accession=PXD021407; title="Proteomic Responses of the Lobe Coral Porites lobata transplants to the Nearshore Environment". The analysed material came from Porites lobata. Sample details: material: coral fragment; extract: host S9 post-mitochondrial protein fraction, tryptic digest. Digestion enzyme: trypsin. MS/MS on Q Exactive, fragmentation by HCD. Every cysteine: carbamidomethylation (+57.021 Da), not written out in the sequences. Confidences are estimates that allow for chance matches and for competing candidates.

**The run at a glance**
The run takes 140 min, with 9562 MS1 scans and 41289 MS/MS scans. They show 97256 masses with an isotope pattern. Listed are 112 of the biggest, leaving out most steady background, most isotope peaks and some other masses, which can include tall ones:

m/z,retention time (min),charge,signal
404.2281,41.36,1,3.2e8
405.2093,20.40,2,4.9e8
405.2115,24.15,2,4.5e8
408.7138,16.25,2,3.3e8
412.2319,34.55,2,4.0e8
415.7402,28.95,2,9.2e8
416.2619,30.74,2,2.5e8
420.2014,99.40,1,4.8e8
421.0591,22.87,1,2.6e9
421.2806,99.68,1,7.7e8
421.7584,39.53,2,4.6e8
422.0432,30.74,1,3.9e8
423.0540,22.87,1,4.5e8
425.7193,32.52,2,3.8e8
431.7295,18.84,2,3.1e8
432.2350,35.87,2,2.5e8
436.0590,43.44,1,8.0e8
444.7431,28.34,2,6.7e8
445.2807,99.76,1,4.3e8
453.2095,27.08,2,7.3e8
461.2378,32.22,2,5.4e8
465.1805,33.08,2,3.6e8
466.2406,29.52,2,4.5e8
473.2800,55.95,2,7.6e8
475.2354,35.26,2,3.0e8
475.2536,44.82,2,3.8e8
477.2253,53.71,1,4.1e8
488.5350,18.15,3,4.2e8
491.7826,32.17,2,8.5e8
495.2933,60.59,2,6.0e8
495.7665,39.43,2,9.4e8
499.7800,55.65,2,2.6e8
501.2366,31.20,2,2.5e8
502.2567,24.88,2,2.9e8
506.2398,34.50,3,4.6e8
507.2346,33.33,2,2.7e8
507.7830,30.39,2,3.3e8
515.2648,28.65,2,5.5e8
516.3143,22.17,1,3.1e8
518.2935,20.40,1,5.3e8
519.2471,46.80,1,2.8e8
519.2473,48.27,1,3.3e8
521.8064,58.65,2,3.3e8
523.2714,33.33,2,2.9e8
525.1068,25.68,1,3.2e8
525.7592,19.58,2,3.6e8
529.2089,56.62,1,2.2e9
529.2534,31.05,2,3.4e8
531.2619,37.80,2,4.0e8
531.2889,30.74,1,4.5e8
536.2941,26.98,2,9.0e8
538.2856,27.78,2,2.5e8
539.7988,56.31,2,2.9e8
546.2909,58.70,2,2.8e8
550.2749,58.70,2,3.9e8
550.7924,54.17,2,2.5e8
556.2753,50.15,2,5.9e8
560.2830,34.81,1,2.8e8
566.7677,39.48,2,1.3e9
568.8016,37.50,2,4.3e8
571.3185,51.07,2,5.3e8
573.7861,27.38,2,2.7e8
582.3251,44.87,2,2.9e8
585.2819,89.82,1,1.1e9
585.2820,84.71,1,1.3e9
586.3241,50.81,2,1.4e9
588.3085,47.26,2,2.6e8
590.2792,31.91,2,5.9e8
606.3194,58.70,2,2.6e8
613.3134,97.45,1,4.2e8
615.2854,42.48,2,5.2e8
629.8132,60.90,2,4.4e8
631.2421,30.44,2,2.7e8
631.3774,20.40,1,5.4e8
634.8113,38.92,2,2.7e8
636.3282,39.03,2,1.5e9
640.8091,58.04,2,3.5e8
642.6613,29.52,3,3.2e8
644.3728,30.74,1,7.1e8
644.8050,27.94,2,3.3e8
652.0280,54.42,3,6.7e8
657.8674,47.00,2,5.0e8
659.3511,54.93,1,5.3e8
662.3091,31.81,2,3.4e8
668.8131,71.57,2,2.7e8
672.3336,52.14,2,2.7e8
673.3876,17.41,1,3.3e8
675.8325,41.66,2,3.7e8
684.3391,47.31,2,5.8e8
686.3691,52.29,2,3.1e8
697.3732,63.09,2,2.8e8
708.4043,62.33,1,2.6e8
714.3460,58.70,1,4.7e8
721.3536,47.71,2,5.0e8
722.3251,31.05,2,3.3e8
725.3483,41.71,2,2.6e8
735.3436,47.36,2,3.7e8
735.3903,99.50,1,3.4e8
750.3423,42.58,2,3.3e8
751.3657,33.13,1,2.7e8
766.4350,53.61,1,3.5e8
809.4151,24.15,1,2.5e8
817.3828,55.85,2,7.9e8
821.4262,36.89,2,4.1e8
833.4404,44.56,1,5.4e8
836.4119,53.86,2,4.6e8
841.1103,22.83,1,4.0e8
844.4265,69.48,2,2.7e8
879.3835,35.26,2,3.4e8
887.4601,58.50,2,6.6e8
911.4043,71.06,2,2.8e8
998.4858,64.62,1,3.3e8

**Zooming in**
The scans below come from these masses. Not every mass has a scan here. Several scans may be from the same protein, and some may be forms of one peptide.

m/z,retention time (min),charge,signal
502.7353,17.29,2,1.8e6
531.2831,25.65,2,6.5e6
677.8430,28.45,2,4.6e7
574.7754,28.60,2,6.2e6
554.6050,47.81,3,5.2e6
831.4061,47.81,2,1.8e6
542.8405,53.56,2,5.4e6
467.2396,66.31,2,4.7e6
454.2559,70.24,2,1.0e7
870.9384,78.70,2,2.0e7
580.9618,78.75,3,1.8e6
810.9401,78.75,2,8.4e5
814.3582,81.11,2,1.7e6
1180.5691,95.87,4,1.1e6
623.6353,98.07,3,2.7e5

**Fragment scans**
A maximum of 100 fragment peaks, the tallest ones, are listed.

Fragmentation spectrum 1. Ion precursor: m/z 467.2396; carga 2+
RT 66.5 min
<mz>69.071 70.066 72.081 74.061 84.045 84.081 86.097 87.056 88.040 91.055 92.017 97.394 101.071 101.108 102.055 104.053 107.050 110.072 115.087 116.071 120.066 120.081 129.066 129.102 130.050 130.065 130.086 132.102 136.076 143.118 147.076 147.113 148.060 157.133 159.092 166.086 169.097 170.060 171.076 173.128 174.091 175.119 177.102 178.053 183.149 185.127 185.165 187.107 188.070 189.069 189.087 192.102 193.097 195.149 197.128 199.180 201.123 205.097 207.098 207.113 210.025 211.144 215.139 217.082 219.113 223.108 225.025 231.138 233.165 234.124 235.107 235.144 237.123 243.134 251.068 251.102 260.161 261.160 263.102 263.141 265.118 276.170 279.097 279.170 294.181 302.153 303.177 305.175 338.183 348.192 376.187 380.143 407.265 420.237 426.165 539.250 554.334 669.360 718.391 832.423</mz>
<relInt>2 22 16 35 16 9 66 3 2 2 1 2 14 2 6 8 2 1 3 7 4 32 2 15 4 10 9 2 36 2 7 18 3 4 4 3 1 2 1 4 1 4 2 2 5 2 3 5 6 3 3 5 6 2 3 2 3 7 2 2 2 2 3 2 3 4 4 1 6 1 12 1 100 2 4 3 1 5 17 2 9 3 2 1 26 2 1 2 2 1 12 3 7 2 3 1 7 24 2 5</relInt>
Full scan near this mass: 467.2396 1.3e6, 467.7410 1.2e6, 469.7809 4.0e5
Candidate: TYDFLFK
Reliability: very strong
Next best: nothing close
Protein: a variant or close relative of NAD(P)(+)--arginine ADP-ribosyltransferase (PLOB_00045398, A0ABN8N128)
Identified fragments: y1 = 147.113; y2 = 294.181; y3 = 407.265; y4 = 554.334; y5 = 669.360; y6 = 832.423; b2 = 265.118; b3 = 380.143; y1-H2O = 129.102; y1-NH3 = 130.086; y2-H2O = 276.170; a1 = 74.061; a2 = 237.123; int(FL-CO) = 233.165; int(DF-CO) = 235.107; int(YD-CO) = 251.102; int(FL) = 261.160; int(DF) = 263.102; int(YD) = 279.097; int(DFL) = 376.187; int(YDF) = 426.165; int(YDFL) = 539.250; K-NH3 immonium = 84.081; L/I immonium = 86.097; D immonium = 88.040; K immonium = 101.108; F immonium = 120.081; Y immonium = 136.076

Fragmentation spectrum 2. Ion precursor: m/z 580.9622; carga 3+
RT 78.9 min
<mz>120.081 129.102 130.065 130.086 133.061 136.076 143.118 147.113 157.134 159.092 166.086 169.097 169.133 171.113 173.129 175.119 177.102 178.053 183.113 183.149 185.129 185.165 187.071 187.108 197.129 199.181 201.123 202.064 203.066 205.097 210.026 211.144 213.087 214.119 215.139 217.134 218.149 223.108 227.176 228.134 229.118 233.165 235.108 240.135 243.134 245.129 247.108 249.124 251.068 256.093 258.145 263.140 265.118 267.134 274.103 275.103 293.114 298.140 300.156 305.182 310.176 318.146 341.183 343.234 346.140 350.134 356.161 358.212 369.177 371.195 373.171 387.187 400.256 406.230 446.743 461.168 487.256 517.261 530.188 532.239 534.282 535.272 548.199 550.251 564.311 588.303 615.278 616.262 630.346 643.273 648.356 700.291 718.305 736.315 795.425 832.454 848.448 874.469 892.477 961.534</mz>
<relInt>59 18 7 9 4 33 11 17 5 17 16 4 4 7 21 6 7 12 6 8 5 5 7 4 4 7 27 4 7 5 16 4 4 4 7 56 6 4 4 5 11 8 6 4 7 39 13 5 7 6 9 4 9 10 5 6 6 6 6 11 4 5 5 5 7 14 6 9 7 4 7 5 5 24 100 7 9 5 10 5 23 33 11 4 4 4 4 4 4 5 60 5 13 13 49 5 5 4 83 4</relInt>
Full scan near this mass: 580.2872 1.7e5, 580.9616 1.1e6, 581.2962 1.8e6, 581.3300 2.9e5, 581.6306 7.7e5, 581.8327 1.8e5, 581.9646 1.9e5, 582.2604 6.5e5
Candidate: EYADSLGIPFLETSAK
Reliability: very strong
Next best: nothing close
Protein: NAD(P)(+)--arginine ADP-ribosyltransferase (PLOB_00045398, A0ABN8N128)
Identified fragments: y1 = 147.113; y2 = 218.149; y3 = 305.182; y4 = 406.230; y5 = 535.272; y6 = 648.356; y7 = 795.425; y8 = 892.477; y8++ = 446.743; b2 = 293.114; b7 = 736.315; y1-H2O = 129.102; y1-NH3 = 130.086; y2-NH3 = 201.123; y5-H2O = 517.261; y6-H2O = 630.346; y8-H2O = 874.469; b2-H2O = 275.103; b3-H2O = 346.140; b4-H2O = 461.168; b5-H2O = 548.199; b7-H2O = 718.305; a2 = 265.118; int(LG-CO) = 143.118; int(LG) = 171.113; int(IP-CO) = 183.149; int(AD) = 187.071; int(DS) = 203.066; int(IP) = 211.144; int(LE-CO) = 215.139; int(PF-CO) = 217.134; int(YA) = 235.108; int(SLG-H2O) = 240.135; int(LE) = 243.134; int(PF) = 245.129; int(ADS-H2O) = 256.093; int(SLG) = 258.145; int(ADS) = 274.103; int(YAD) = 350.134; int(IPF) = 358.212; int(DSLG) = 373.171; int(ADSL) = 387.187; int(PFLE) = 487.256; int(PFLET) = 588.303; F immonium = 120.081; Y immonium = 136.076

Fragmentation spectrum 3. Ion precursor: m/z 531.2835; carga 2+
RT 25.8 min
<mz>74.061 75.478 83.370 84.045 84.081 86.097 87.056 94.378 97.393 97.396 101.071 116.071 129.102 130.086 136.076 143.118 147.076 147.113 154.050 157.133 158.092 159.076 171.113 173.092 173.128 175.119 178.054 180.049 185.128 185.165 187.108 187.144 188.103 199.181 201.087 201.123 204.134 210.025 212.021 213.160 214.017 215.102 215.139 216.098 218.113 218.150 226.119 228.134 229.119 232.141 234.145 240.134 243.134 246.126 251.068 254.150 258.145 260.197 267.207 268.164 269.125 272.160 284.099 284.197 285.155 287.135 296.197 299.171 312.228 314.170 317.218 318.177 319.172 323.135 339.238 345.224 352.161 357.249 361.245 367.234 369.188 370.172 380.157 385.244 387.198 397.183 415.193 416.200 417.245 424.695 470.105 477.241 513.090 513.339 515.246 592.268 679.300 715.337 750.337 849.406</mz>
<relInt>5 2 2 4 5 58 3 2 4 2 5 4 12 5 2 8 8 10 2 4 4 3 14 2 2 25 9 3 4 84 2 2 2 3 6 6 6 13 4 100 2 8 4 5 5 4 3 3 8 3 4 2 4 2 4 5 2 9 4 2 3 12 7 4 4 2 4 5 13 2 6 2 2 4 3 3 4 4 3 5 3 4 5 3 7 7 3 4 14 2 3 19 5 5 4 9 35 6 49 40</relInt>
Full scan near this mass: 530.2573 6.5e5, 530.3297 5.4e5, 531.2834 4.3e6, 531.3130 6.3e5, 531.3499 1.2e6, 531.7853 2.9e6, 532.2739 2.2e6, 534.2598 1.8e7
Candidate: VLVASDSASGR
Reliability: very strong
Next best: nothing close
Protein: Proteasome subunit beta (PLOB_00005105, A0ABN8QCB1)
Identified fragments: y1 = 175.119; y2 = 232.141; y3 = 319.172; y5 = 477.241; y6 = 592.268; y7 = 679.300; y8 = 750.337; y9 = 849.406; b2 = 213.160; b3 = 312.228; y1-NH3 = 158.092; y9-H2O++ = 416.200; a2 = 185.165; int(VA-CO) = 143.118; int(AS) = 159.076; int(VA) = 171.113; int(ASG) = 216.098; int(VAS-H2O) = 240.134; int(VAS) = 258.145; int(LVA) = 284.197; L/I immonium = 86.097

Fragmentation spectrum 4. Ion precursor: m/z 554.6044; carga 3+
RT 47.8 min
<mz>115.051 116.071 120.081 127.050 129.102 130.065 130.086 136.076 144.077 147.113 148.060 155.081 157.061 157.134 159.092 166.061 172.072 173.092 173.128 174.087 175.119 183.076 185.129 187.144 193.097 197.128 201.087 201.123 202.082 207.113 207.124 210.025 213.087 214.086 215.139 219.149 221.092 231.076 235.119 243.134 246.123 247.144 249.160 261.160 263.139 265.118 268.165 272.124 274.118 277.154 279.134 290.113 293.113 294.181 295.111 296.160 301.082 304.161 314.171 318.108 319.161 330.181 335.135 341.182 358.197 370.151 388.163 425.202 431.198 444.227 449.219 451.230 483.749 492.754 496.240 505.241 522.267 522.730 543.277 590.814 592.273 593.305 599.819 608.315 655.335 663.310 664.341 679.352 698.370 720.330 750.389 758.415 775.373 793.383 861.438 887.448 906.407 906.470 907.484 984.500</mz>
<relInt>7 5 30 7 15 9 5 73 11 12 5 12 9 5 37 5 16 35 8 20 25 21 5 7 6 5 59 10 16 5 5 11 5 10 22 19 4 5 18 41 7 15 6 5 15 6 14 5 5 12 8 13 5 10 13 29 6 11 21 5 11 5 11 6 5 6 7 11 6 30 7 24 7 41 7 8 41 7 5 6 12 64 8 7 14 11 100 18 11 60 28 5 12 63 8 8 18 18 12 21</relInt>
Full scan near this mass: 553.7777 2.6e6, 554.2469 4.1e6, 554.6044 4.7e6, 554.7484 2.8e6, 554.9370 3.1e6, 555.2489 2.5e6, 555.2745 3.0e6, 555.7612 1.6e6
Candidate: NGYELTPHAAANFTR
Reliability: very strong
Next best: nothing close
Protein: Proteasome subunit beta (PLOB_00005105, A0ABN8QCB1)
Identified fragments: y1 = 175.119; y5 = 608.315; y6 = 679.352; y7 = 750.389; y8 = 887.448; y8++ = 444.227; y9 = 984.500; y9++ = 492.754; y10++ = 543.277; y11++ = 599.819; y12++ = 664.341; b2 = 172.072; b3 = 335.135; y9-H2O++ = 483.749; y11-H2O++ = 590.814; y12-H2O++ = 655.335; b3-NH3 = 318.108; a2 = 144.077; F immonium = 120.081; Y immonium = 136.076
Looks chimeric with: EALEAAAFER, charge 2, m/z 553.78; its peaks: b2 = 201.087; y2 = 304.161; b3 = 314.171; y3 = 451.230; y4 = 522.267; y5 = 593.305; y7 = 793.383; y8 = 906.470

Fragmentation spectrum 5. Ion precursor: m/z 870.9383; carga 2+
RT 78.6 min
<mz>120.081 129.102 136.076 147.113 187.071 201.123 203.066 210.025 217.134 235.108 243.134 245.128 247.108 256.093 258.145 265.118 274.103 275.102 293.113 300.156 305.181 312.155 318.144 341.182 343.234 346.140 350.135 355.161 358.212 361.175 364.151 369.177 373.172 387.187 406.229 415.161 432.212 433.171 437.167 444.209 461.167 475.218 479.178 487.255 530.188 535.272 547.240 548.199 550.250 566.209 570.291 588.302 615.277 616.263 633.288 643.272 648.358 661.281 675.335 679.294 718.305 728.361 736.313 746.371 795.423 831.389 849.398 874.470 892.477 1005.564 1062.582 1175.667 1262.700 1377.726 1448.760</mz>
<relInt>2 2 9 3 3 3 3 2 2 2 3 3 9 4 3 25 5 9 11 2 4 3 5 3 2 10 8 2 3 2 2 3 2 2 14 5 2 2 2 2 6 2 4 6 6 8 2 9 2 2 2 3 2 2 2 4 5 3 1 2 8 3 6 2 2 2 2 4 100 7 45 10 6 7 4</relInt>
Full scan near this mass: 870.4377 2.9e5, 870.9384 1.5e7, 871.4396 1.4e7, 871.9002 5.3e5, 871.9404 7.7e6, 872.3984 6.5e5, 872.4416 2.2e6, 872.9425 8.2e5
Same neutral mass as scan 2, in a different charge state and at about the same time. Shared peaks include that scan's b7, y1, y3, y4, y5, y6, y7 and y8.
Candidate: EYADSLGIPFLETSAK
Reliability: very strong
Next best: nothing close
Protein: NAD(P)(+)--arginine ADP-ribosyltransferase (PLOB_00045398, A0ABN8N128)
Identified fragments: y1 = 147.113; y3 = 305.181; y4 = 406.229; y5 = 535.272; y6 = 648.358; y7 = 795.423; y8 = 892.477; y9 = 1005.564; y10 = 1062.582; y11 = 1175.667; y12 = 1262.700; y13 = 1377.726; y14 = 1448.760; b2 = 293.113; b3 = 364.151; b4 = 479.178; b5 = 566.209; b6 = 679.294; b7 = 736.313; b8 = 849.398; y1-H2O = 129.102; y2-NH3 = 201.123; y8-H2O = 874.470; b2-H2O = 275.102; b3-H2O = 346.140; b4-H2O = 461.167; b5-H2O = 548.199; b6-H2O = 661.281; b7-H2O = 718.305; b8-H2O = 831.389; a2 = 265.118; int(AD) = 187.071; int(DS) = 203.066; int(PF-CO) = 217.134; int(YA) = 235.108; int(LE) = 243.134; int(PF) = 245.128; int(ADS-H2O) = 256.093; int(SLG) = 258.145; int(ADS) = 274.103; int(YAD) = 350.135; int(IPF) = 358.212; int(DSLG) = 373.172; int(ADSL) = 387.187; int(YADS) = 437.167; int(PFLE) = 487.255; int(PFLET) = 588.302; int(PFLETS) = 675.335; F immonium = 120.081; Y immonium = 136.076

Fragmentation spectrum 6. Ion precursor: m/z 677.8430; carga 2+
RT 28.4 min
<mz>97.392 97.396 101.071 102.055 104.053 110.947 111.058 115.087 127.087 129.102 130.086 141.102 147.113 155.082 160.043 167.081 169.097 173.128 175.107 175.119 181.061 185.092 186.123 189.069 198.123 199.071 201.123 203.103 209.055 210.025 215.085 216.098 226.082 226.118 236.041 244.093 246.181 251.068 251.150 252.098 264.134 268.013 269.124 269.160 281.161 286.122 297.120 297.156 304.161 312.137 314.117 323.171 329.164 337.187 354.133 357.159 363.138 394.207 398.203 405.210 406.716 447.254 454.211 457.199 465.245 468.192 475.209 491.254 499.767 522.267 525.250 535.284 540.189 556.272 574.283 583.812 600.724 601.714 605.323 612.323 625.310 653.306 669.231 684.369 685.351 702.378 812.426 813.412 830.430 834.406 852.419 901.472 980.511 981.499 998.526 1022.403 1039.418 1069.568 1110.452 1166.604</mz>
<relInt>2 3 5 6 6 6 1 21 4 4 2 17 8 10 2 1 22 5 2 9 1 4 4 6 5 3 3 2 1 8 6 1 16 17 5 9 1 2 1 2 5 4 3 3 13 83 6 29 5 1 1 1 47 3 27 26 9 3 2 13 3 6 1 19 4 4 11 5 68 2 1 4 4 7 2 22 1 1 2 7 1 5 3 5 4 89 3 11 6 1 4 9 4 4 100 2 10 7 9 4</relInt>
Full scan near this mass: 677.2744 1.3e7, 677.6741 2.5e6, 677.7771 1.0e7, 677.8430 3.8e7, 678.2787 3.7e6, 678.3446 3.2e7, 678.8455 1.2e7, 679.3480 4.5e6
Candidate: MGPAPAQPGTSNVK
Reliability: very strong
Next best: nothing close
Protein: NAD(P)(+)--arginine ADP-ribosyltransferase (PLOB_00045398, A0ABN8N128)
Identified fragments: y1 = 147.113; y2 = 246.181; y4 = 447.254; y6 = 605.323; y7 = 702.378; y8 = 830.430; y9 = 901.472; y10 = 998.526; y10++ = 499.767; y11 = 1069.568; y11++ = 535.284; y12++ = 583.812; y13++ = 612.323; b2 = 189.069; b3 = 286.122; b4 = 357.159; b5 = 454.211; b6 = 525.250; b7 = 653.306; y1-H2O = 129.102; y1-NH3 = 130.086; y7-H2O = 684.369; y7-NH3 = 685.351; y8-H2O = 812.426; y8-NH3 = 813.412; y8-H2O++ = 406.716; y10-H2O = 980.511; y10-NH3 = 981.499; y10-NH3++ = 491.254; a4 = 329.164; a7 = 625.310; int(GP-CO) = 127.087; int(PA-CO) = 141.102; int(GP) = 155.082; int(PA) = 169.097; int(QP-CO) = 198.123; int(QP) = 226.118; int(PAQ) = 297.156; int(GPAP) = 323.171; int(PAPA) = 337.187; int(PAQP) = 394.207; int(PAPAQ) = 465.245; int(PGTSNV) = 556.272; Q immonium = 101.071; M immonium = 104.053

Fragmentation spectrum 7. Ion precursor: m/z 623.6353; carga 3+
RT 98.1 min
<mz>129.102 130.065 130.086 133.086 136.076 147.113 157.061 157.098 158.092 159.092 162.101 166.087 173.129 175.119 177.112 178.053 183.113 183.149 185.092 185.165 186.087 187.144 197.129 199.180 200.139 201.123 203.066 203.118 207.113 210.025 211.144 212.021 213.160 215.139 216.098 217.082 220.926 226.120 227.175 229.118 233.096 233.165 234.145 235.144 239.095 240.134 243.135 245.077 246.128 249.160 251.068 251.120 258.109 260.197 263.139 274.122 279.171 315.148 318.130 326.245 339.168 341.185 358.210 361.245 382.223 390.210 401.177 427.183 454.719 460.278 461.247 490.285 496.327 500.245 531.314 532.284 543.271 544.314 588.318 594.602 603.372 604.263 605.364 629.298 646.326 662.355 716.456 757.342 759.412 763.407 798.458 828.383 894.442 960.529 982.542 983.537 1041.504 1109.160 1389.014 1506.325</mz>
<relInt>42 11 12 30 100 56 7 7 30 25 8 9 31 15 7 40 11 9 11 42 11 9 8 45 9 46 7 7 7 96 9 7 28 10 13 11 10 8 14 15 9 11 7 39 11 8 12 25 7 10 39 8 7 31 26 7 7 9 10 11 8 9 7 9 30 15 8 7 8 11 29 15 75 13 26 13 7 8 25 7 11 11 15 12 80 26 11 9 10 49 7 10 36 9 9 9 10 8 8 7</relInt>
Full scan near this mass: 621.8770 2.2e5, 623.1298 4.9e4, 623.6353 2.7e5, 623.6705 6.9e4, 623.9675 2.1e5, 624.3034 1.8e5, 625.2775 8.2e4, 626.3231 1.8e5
Candidate: NATNVEQAFMTMAAEIK
Reliability: very strong
Next best: nothing close
Protein: NAD(P)(+)--arginine ADP-ribosyltransferase (PLOB_00045398, A0ABN8N128)
Identified fragments: y1 = 147.113; y2 = 260.197; y4 = 460.278; y5 = 531.314; y6 = 662.355; y7 = 763.407; y8 = 894.442; y9 = 1041.504; b2 = 186.087; b4 = 401.177; b5 = 500.245; b7 = 757.342; b8 = 828.383; y1-H2O = 129.102; y1-NH3 = 130.086; a2 = 158.092

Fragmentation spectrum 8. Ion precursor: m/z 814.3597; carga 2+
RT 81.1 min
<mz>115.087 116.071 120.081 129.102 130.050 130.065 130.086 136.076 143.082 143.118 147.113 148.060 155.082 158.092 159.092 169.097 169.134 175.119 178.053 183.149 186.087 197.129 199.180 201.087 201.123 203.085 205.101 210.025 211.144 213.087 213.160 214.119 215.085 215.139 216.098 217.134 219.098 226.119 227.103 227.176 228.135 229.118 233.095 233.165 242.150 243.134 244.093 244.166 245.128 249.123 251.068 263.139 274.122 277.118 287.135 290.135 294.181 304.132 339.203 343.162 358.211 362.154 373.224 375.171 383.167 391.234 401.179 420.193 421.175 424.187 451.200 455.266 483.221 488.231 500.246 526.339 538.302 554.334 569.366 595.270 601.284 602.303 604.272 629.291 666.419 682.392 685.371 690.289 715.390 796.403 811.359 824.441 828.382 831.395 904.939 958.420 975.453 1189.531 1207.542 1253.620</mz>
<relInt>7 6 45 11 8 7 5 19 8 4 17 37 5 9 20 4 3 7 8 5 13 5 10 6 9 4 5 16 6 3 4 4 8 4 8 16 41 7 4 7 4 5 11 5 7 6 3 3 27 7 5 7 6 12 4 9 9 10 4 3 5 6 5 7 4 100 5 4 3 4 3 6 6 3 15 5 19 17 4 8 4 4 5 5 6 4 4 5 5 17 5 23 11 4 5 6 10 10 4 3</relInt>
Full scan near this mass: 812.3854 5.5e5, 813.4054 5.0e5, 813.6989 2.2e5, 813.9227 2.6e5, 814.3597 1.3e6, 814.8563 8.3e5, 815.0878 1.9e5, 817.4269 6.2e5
Compared with scan 7, the neutral mass is about 241.18 Da lighter. Shared peaks include scan 7's b2, b4, b5 and b8. Moved by the same mass: that scan's y4 to 219.098 (y2 here), y5 to 290.135 (y3 here), y6 to 421.175 (y4 here).
Candidate: NATNVEQAFMTMAAE
Reliability: very strong
Next best: nothing close
Protein: NAD(P)(+)--arginine ADP-ribosyltransferase (PLOB_00045398, A0ABN8N128)
Identified fragments: y1 = 148.060; y2 = 219.098; y3 = 290.135; y4 = 421.175; b2 = 186.087; b3 = 287.135; b4 = 401.179; b5 = 500.246; b6 = 629.291; b8 = 828.382; b9 = 975.453; b11 = 1207.542; y1-H2O = 130.050; y2-H2O = 201.087; b4-H2O = 383.167; b5-NH3 = 483.221; b8-NH3 = 811.359; b9-NH3 = 958.420; b11-H2O = 1189.531; a2 = 158.092; int(MAA) = 274.122; int(TMA) = 304.132; int(NVE) = 343.162; int(TMAA) = 375.171; int(AFMT) = 451.200; F immonium = 120.081

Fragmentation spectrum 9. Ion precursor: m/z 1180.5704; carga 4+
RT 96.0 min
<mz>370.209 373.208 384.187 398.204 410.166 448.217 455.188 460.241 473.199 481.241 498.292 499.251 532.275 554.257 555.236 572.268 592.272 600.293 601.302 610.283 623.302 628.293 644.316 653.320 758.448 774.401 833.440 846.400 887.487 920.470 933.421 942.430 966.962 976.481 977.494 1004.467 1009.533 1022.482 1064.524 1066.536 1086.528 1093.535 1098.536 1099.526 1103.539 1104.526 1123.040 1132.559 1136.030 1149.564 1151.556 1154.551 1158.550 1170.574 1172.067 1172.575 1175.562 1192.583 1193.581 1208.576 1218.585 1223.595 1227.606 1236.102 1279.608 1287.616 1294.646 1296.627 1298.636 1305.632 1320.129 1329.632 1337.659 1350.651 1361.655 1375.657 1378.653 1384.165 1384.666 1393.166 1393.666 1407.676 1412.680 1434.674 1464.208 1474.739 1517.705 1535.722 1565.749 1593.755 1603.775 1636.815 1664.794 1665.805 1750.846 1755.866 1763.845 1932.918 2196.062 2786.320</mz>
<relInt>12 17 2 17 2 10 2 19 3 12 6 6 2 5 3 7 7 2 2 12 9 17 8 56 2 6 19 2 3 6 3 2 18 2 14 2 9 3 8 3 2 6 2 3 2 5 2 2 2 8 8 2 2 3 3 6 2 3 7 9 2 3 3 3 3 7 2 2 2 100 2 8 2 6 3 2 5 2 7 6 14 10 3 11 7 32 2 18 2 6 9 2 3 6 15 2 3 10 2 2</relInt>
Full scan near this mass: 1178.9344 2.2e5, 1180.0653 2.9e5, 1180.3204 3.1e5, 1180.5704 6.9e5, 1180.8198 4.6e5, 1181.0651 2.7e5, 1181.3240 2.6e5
Candidate: no peptide assigned

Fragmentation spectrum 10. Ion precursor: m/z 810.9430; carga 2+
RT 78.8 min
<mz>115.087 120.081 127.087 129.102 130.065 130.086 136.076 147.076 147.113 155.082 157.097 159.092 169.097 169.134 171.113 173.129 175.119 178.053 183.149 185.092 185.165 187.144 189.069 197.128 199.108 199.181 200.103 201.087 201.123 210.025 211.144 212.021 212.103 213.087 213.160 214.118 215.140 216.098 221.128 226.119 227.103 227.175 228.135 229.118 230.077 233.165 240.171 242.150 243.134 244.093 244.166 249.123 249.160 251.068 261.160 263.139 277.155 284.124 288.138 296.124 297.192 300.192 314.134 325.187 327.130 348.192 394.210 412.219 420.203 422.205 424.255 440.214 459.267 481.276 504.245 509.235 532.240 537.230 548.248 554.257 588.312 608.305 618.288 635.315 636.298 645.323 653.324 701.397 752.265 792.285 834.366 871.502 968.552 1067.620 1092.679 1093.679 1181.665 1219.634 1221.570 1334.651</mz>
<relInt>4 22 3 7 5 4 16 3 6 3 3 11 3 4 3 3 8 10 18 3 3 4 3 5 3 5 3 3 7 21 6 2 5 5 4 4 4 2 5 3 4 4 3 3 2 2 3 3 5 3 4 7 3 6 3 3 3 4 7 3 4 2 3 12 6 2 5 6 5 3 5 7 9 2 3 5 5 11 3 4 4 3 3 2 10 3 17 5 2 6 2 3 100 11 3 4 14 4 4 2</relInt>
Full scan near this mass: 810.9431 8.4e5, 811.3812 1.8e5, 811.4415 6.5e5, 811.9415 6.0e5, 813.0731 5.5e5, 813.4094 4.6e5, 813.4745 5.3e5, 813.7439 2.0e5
Candidate: DGGPINVPGLIEGLNR
Reliability: very strong
Next best: nothing close
Protein: FAD dependent oxidoreductase domain-containing protein (PLOB_00037912, A0ABN8PAS6)
Identified fragments: y1 = 175.119; y4 = 459.267; y5 = 588.312; y6 = 701.397; y8 = 871.502; y9 = 968.552; y10 = 1067.620; y11 = 1181.665; b3 = 230.077; b4 = 327.130; b5 = 440.214; b6 = 554.257; b7 = 653.324; b13 = 1219.634; b5-H2O = 422.205; b6-NH3 = 537.230; b7-H2O = 635.315; b7-NH3 = 636.298; a5 = 412.219; int(GGP) = 212.103; int(PIN) = 325.187; int(PINV) = 424.255

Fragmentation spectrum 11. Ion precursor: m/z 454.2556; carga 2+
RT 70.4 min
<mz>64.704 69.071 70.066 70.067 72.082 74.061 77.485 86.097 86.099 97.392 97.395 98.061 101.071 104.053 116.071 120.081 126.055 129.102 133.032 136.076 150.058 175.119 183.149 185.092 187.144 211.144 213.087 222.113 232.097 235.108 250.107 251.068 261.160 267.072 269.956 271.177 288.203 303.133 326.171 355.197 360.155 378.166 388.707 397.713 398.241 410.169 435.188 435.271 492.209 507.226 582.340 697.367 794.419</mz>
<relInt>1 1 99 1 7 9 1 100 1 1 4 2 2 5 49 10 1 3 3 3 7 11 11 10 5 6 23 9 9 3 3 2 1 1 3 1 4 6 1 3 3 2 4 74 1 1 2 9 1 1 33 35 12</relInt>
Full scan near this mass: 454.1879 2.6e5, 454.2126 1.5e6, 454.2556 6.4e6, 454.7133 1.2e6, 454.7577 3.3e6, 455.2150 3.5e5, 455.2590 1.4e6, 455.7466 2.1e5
Candidate: LPDFFIR
Reliability: very strong
Next best: nothing close
Protein: Proteasome subunit beta (PLOB_00005105, A0ABN8QCB1)
Identified fragments: y1 = 175.119; y2 = 288.203; y3 = 435.271; y4 = 582.340; y5 = 697.367; y6 = 794.419; y6++ = 397.713; b2 = 211.144; b3 = 326.171; y2-NH3 = 271.177; y6-H2O++ = 388.707; a2 = 183.149; int(PD-CO) = 185.092; int(PD) = 213.087; int(FI) = 261.160; int(PDF) = 360.155; int(DFF) = 410.169; int(PDFF) = 507.226; P immonium = 70.066; L/I immonium = 86.097; F immonium = 120.081

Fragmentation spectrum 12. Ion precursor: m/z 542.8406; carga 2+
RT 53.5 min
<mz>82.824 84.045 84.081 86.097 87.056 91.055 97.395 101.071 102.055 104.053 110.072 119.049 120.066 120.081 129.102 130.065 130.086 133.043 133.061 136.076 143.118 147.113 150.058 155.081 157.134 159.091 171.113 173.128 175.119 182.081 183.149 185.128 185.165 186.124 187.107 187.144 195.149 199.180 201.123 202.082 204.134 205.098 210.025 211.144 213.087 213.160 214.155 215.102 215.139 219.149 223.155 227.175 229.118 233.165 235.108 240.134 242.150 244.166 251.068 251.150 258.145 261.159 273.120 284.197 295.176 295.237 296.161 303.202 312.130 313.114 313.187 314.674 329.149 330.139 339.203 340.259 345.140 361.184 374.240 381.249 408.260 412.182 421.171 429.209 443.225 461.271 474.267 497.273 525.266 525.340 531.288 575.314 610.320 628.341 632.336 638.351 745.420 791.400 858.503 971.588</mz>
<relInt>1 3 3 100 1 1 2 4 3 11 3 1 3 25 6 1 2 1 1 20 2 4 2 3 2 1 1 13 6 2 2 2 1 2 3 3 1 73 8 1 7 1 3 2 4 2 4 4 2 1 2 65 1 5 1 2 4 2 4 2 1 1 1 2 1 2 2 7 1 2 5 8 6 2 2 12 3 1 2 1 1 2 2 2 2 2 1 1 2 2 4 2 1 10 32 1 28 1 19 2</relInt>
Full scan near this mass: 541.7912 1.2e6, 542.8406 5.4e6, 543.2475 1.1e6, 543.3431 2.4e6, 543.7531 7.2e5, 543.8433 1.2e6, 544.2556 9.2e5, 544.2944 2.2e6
Candidate: LLIIGNSAVGK
Reliability: very strong
Next best: nothing close
Protein: a variant or close relative of NAD(P)(+)--arginine ADP-ribosyltransferase (PLOB_00045398, A0ABN8N128)
Identified fragments: y1 = 147.113; y2 = 204.134; y3 = 303.202; y4 = 374.240; y5 = 461.271; y6 = 575.314; y7 = 632.336; y8 = 745.420; y9 = 858.503; y10 = 971.588; b2 = 227.175; b3 = 340.259; y1-H2O = 129.102; y1-NH3 = 130.086; y2-H2O = 186.124; y2-NH3 = 187.107; a2 = 199.180; int(IG-CO) = 143.118; int(IG) = 171.113; int(NS) = 202.082; int(SAV-H2O) = 240.134; int(SAV) = 258.145; int(NSA) = 273.120; int(IIG) = 284.197; int(GNSA) = 330.139; K-NH3 immonium = 84.081; L/I immonium = 86.097; N immonium = 87.056

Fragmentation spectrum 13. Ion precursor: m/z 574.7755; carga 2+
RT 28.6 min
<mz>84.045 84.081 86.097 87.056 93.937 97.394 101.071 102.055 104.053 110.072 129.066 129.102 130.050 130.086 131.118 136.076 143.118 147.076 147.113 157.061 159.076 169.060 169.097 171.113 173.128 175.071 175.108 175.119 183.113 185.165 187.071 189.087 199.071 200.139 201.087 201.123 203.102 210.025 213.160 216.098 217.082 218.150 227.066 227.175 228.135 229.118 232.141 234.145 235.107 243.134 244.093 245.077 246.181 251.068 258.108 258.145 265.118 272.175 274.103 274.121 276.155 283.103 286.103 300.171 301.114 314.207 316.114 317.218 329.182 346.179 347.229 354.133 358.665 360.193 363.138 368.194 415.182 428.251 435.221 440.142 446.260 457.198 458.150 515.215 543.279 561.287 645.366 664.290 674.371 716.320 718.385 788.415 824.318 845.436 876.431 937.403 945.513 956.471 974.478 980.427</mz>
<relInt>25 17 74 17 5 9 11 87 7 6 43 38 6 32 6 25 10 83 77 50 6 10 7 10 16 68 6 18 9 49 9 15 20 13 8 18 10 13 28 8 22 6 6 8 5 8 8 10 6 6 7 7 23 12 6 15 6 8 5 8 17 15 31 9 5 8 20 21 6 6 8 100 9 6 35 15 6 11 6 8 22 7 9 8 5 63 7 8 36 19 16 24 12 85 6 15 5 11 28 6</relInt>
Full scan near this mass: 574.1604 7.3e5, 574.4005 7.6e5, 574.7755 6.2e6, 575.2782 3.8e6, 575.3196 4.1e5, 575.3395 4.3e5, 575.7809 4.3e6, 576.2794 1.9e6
Candidate: SSEGNIDEAVK
Reliability: very strong
Next best: nothing close
Protein: FAD dependent oxidoreductase domain-containing protein (PLOB_00037912, A0ABN8PAS6)
Identified fragments: y1 = 147.113; y2 = 246.181; y3 = 317.218; y4 = 446.260; y5 = 561.287; y6 = 674.371; y7 = 788.415; y8 = 845.436; y9 = 974.478; b2 = 175.071; y1-H2O = 129.102; y1-NH3 = 130.086; y4-H2O = 428.251; y5-H2O = 543.279; y9-H2O = 956.471; b2-H2O = 157.061; b3-H2O = 286.103; b5-NH3 = 458.150; a2 = 147.076; int(AV-CO) = 143.118; int(EG-CO) = 159.076; int(EG-H2O) = 169.060; int(AV) = 171.113; int(EG) = 187.071; int(SE-CO) = 189.087; int(SE-H2O) = 199.071; int(NI-CO) = 200.139; int(EA) = 201.087; int(ID-CO) = 201.123; int(SE) = 217.082; int(DE-H2O) = 227.066; int(NI) = 228.135; int(ID) = 229.118; int(DE) = 245.077; int(SEG) = 274.103; int(EGN-H2O) = 283.103; int(EGN) = 301.114; int(DEA) = 316.114; int(DEAV) = 415.182; E-H2O immonium = 84.045; K-NH3 immonium = 84.081; L/I immonium = 86.097; N immonium = 87.056; E immonium = 102.055

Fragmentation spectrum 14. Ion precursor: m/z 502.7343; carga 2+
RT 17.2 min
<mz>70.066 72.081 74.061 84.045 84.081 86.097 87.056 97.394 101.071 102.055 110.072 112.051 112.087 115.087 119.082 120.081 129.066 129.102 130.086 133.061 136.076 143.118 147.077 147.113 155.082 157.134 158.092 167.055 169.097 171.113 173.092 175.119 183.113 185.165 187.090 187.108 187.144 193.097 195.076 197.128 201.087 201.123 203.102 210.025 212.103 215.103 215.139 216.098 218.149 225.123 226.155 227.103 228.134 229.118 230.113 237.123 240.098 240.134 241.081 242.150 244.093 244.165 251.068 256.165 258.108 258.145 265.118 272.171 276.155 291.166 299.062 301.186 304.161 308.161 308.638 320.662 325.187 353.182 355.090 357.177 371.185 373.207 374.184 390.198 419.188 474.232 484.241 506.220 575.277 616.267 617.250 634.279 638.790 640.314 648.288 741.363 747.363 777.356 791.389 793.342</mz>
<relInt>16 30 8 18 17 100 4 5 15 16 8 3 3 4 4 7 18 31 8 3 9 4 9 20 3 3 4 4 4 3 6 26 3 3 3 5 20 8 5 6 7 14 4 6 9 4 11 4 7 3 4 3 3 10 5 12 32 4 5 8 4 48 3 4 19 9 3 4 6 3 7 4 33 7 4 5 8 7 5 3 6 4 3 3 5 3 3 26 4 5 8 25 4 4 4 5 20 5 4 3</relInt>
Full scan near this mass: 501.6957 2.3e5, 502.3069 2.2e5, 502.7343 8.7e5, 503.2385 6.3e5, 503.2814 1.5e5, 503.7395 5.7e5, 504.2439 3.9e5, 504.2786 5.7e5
Candidate: EQIQSDER
Reliability: strong
Next best: nothing close
Protein: FAD dependent oxidoreductase domain-containing protein (PLOB_00037912, A0ABN8PAS6)
Identified fragments: y1 = 175.119; y2 = 304.161; y3 = 419.188; y4 = 506.220; y5 = 634.279; y6 = 747.363; y6++ = 374.184; b2 = 258.108; y1-NH3 = 158.092; y5-H2O = 616.267; y5-NH3 = 617.250; y5-H2O++ = 308.638; b2-H2O = 240.098; b2-NH3 = 241.081; b3-H2O = 353.182; a1 = 102.055; a2 = 230.113; E-H2O immonium = 84.045; L/I immonium = 86.097; Q immonium = 101.071; R-NH3 immonium = 112.087

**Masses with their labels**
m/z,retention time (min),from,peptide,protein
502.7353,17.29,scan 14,EQIQSDER,FAD dependent oxidoreductase domain-containing protein (A0ABN8PAS6)
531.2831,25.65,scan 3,VLVASDSASGR,Proteasome subunit beta (A0ABN8QCB1)
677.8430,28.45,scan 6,MGPAPAQPGTSNVK,NAD(P)(+)--arginine ADP-ribosyltransferase (A0ABN8N128)
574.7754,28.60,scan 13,SSEGNIDEAVK,FAD dependent oxidoreductase domain-containing protein (A0ABN8PAS6)
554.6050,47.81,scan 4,NGYELTPHAAANFTR,Proteasome subunit beta (A0ABN8QCB1)
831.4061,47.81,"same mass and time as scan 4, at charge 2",NGYELTPHAAANFTR,Proteasome subunit beta (A0ABN8QCB1)
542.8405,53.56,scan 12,LLIIGNSAVGK,a variant or close relative of NAD(P)(+)--arginine ADP-ribosyltransferase (A0ABN8N128)
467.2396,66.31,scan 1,TYDFLFK,a variant or close relative of NAD(P)(+)--arginine ADP-ribosyltransferase (A0ABN8N128)
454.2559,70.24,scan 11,LPDFFIR,Proteasome subunit beta (A0ABN8QCB1)
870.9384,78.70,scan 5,EYADSLGIPFLETSAK,NAD(P)(+)--arginine ADP-ribosyltransferase (A0ABN8N128)
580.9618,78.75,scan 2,EYADSLGIPFLETSAK,NAD(P)(+)--arginine ADP-ribosyltransferase (A0ABN8N128)
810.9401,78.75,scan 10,DGGPINVPGLIEGLNR,FAD dependent oxidoreductase domain-containing protein (A0ABN8PAS6)
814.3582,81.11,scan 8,NATNVEQAFMTMAAE,NAD(P)(+)--arginine ADP-ribosyltransferase (A0ABN8N128)
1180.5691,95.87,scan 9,not assigned,-
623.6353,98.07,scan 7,NATNVEQAFMTMAAEIK,NAD(P)(+)--arginine ADP-ribosyltransferase (A0ABN8N128)

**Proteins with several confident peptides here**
- Scans 1, 2, 5, 6, 7, 8 and 12: 6 peptides of NAD(P)(+)--arginine ADP-ribosyltransferase (PLOB_00045398, A0ABN8N128) or of its close relatives.
- Scans 3, 4 and 11: 3 peptides of Proteasome subunit beta (PLOB_00005105, A0ABN8QCB1). These scans cover residues 13-23, 71-85 and 175-181 of its 197 residues.
- Scans 10, 13 and 14: 3 peptides of FAD dependent oxidoreductase domain-containing protein (PLOB_00037912, A0ABN8PAS6). These scans cover residues 106-116, 132-139 and 160-175 of its 471 residues.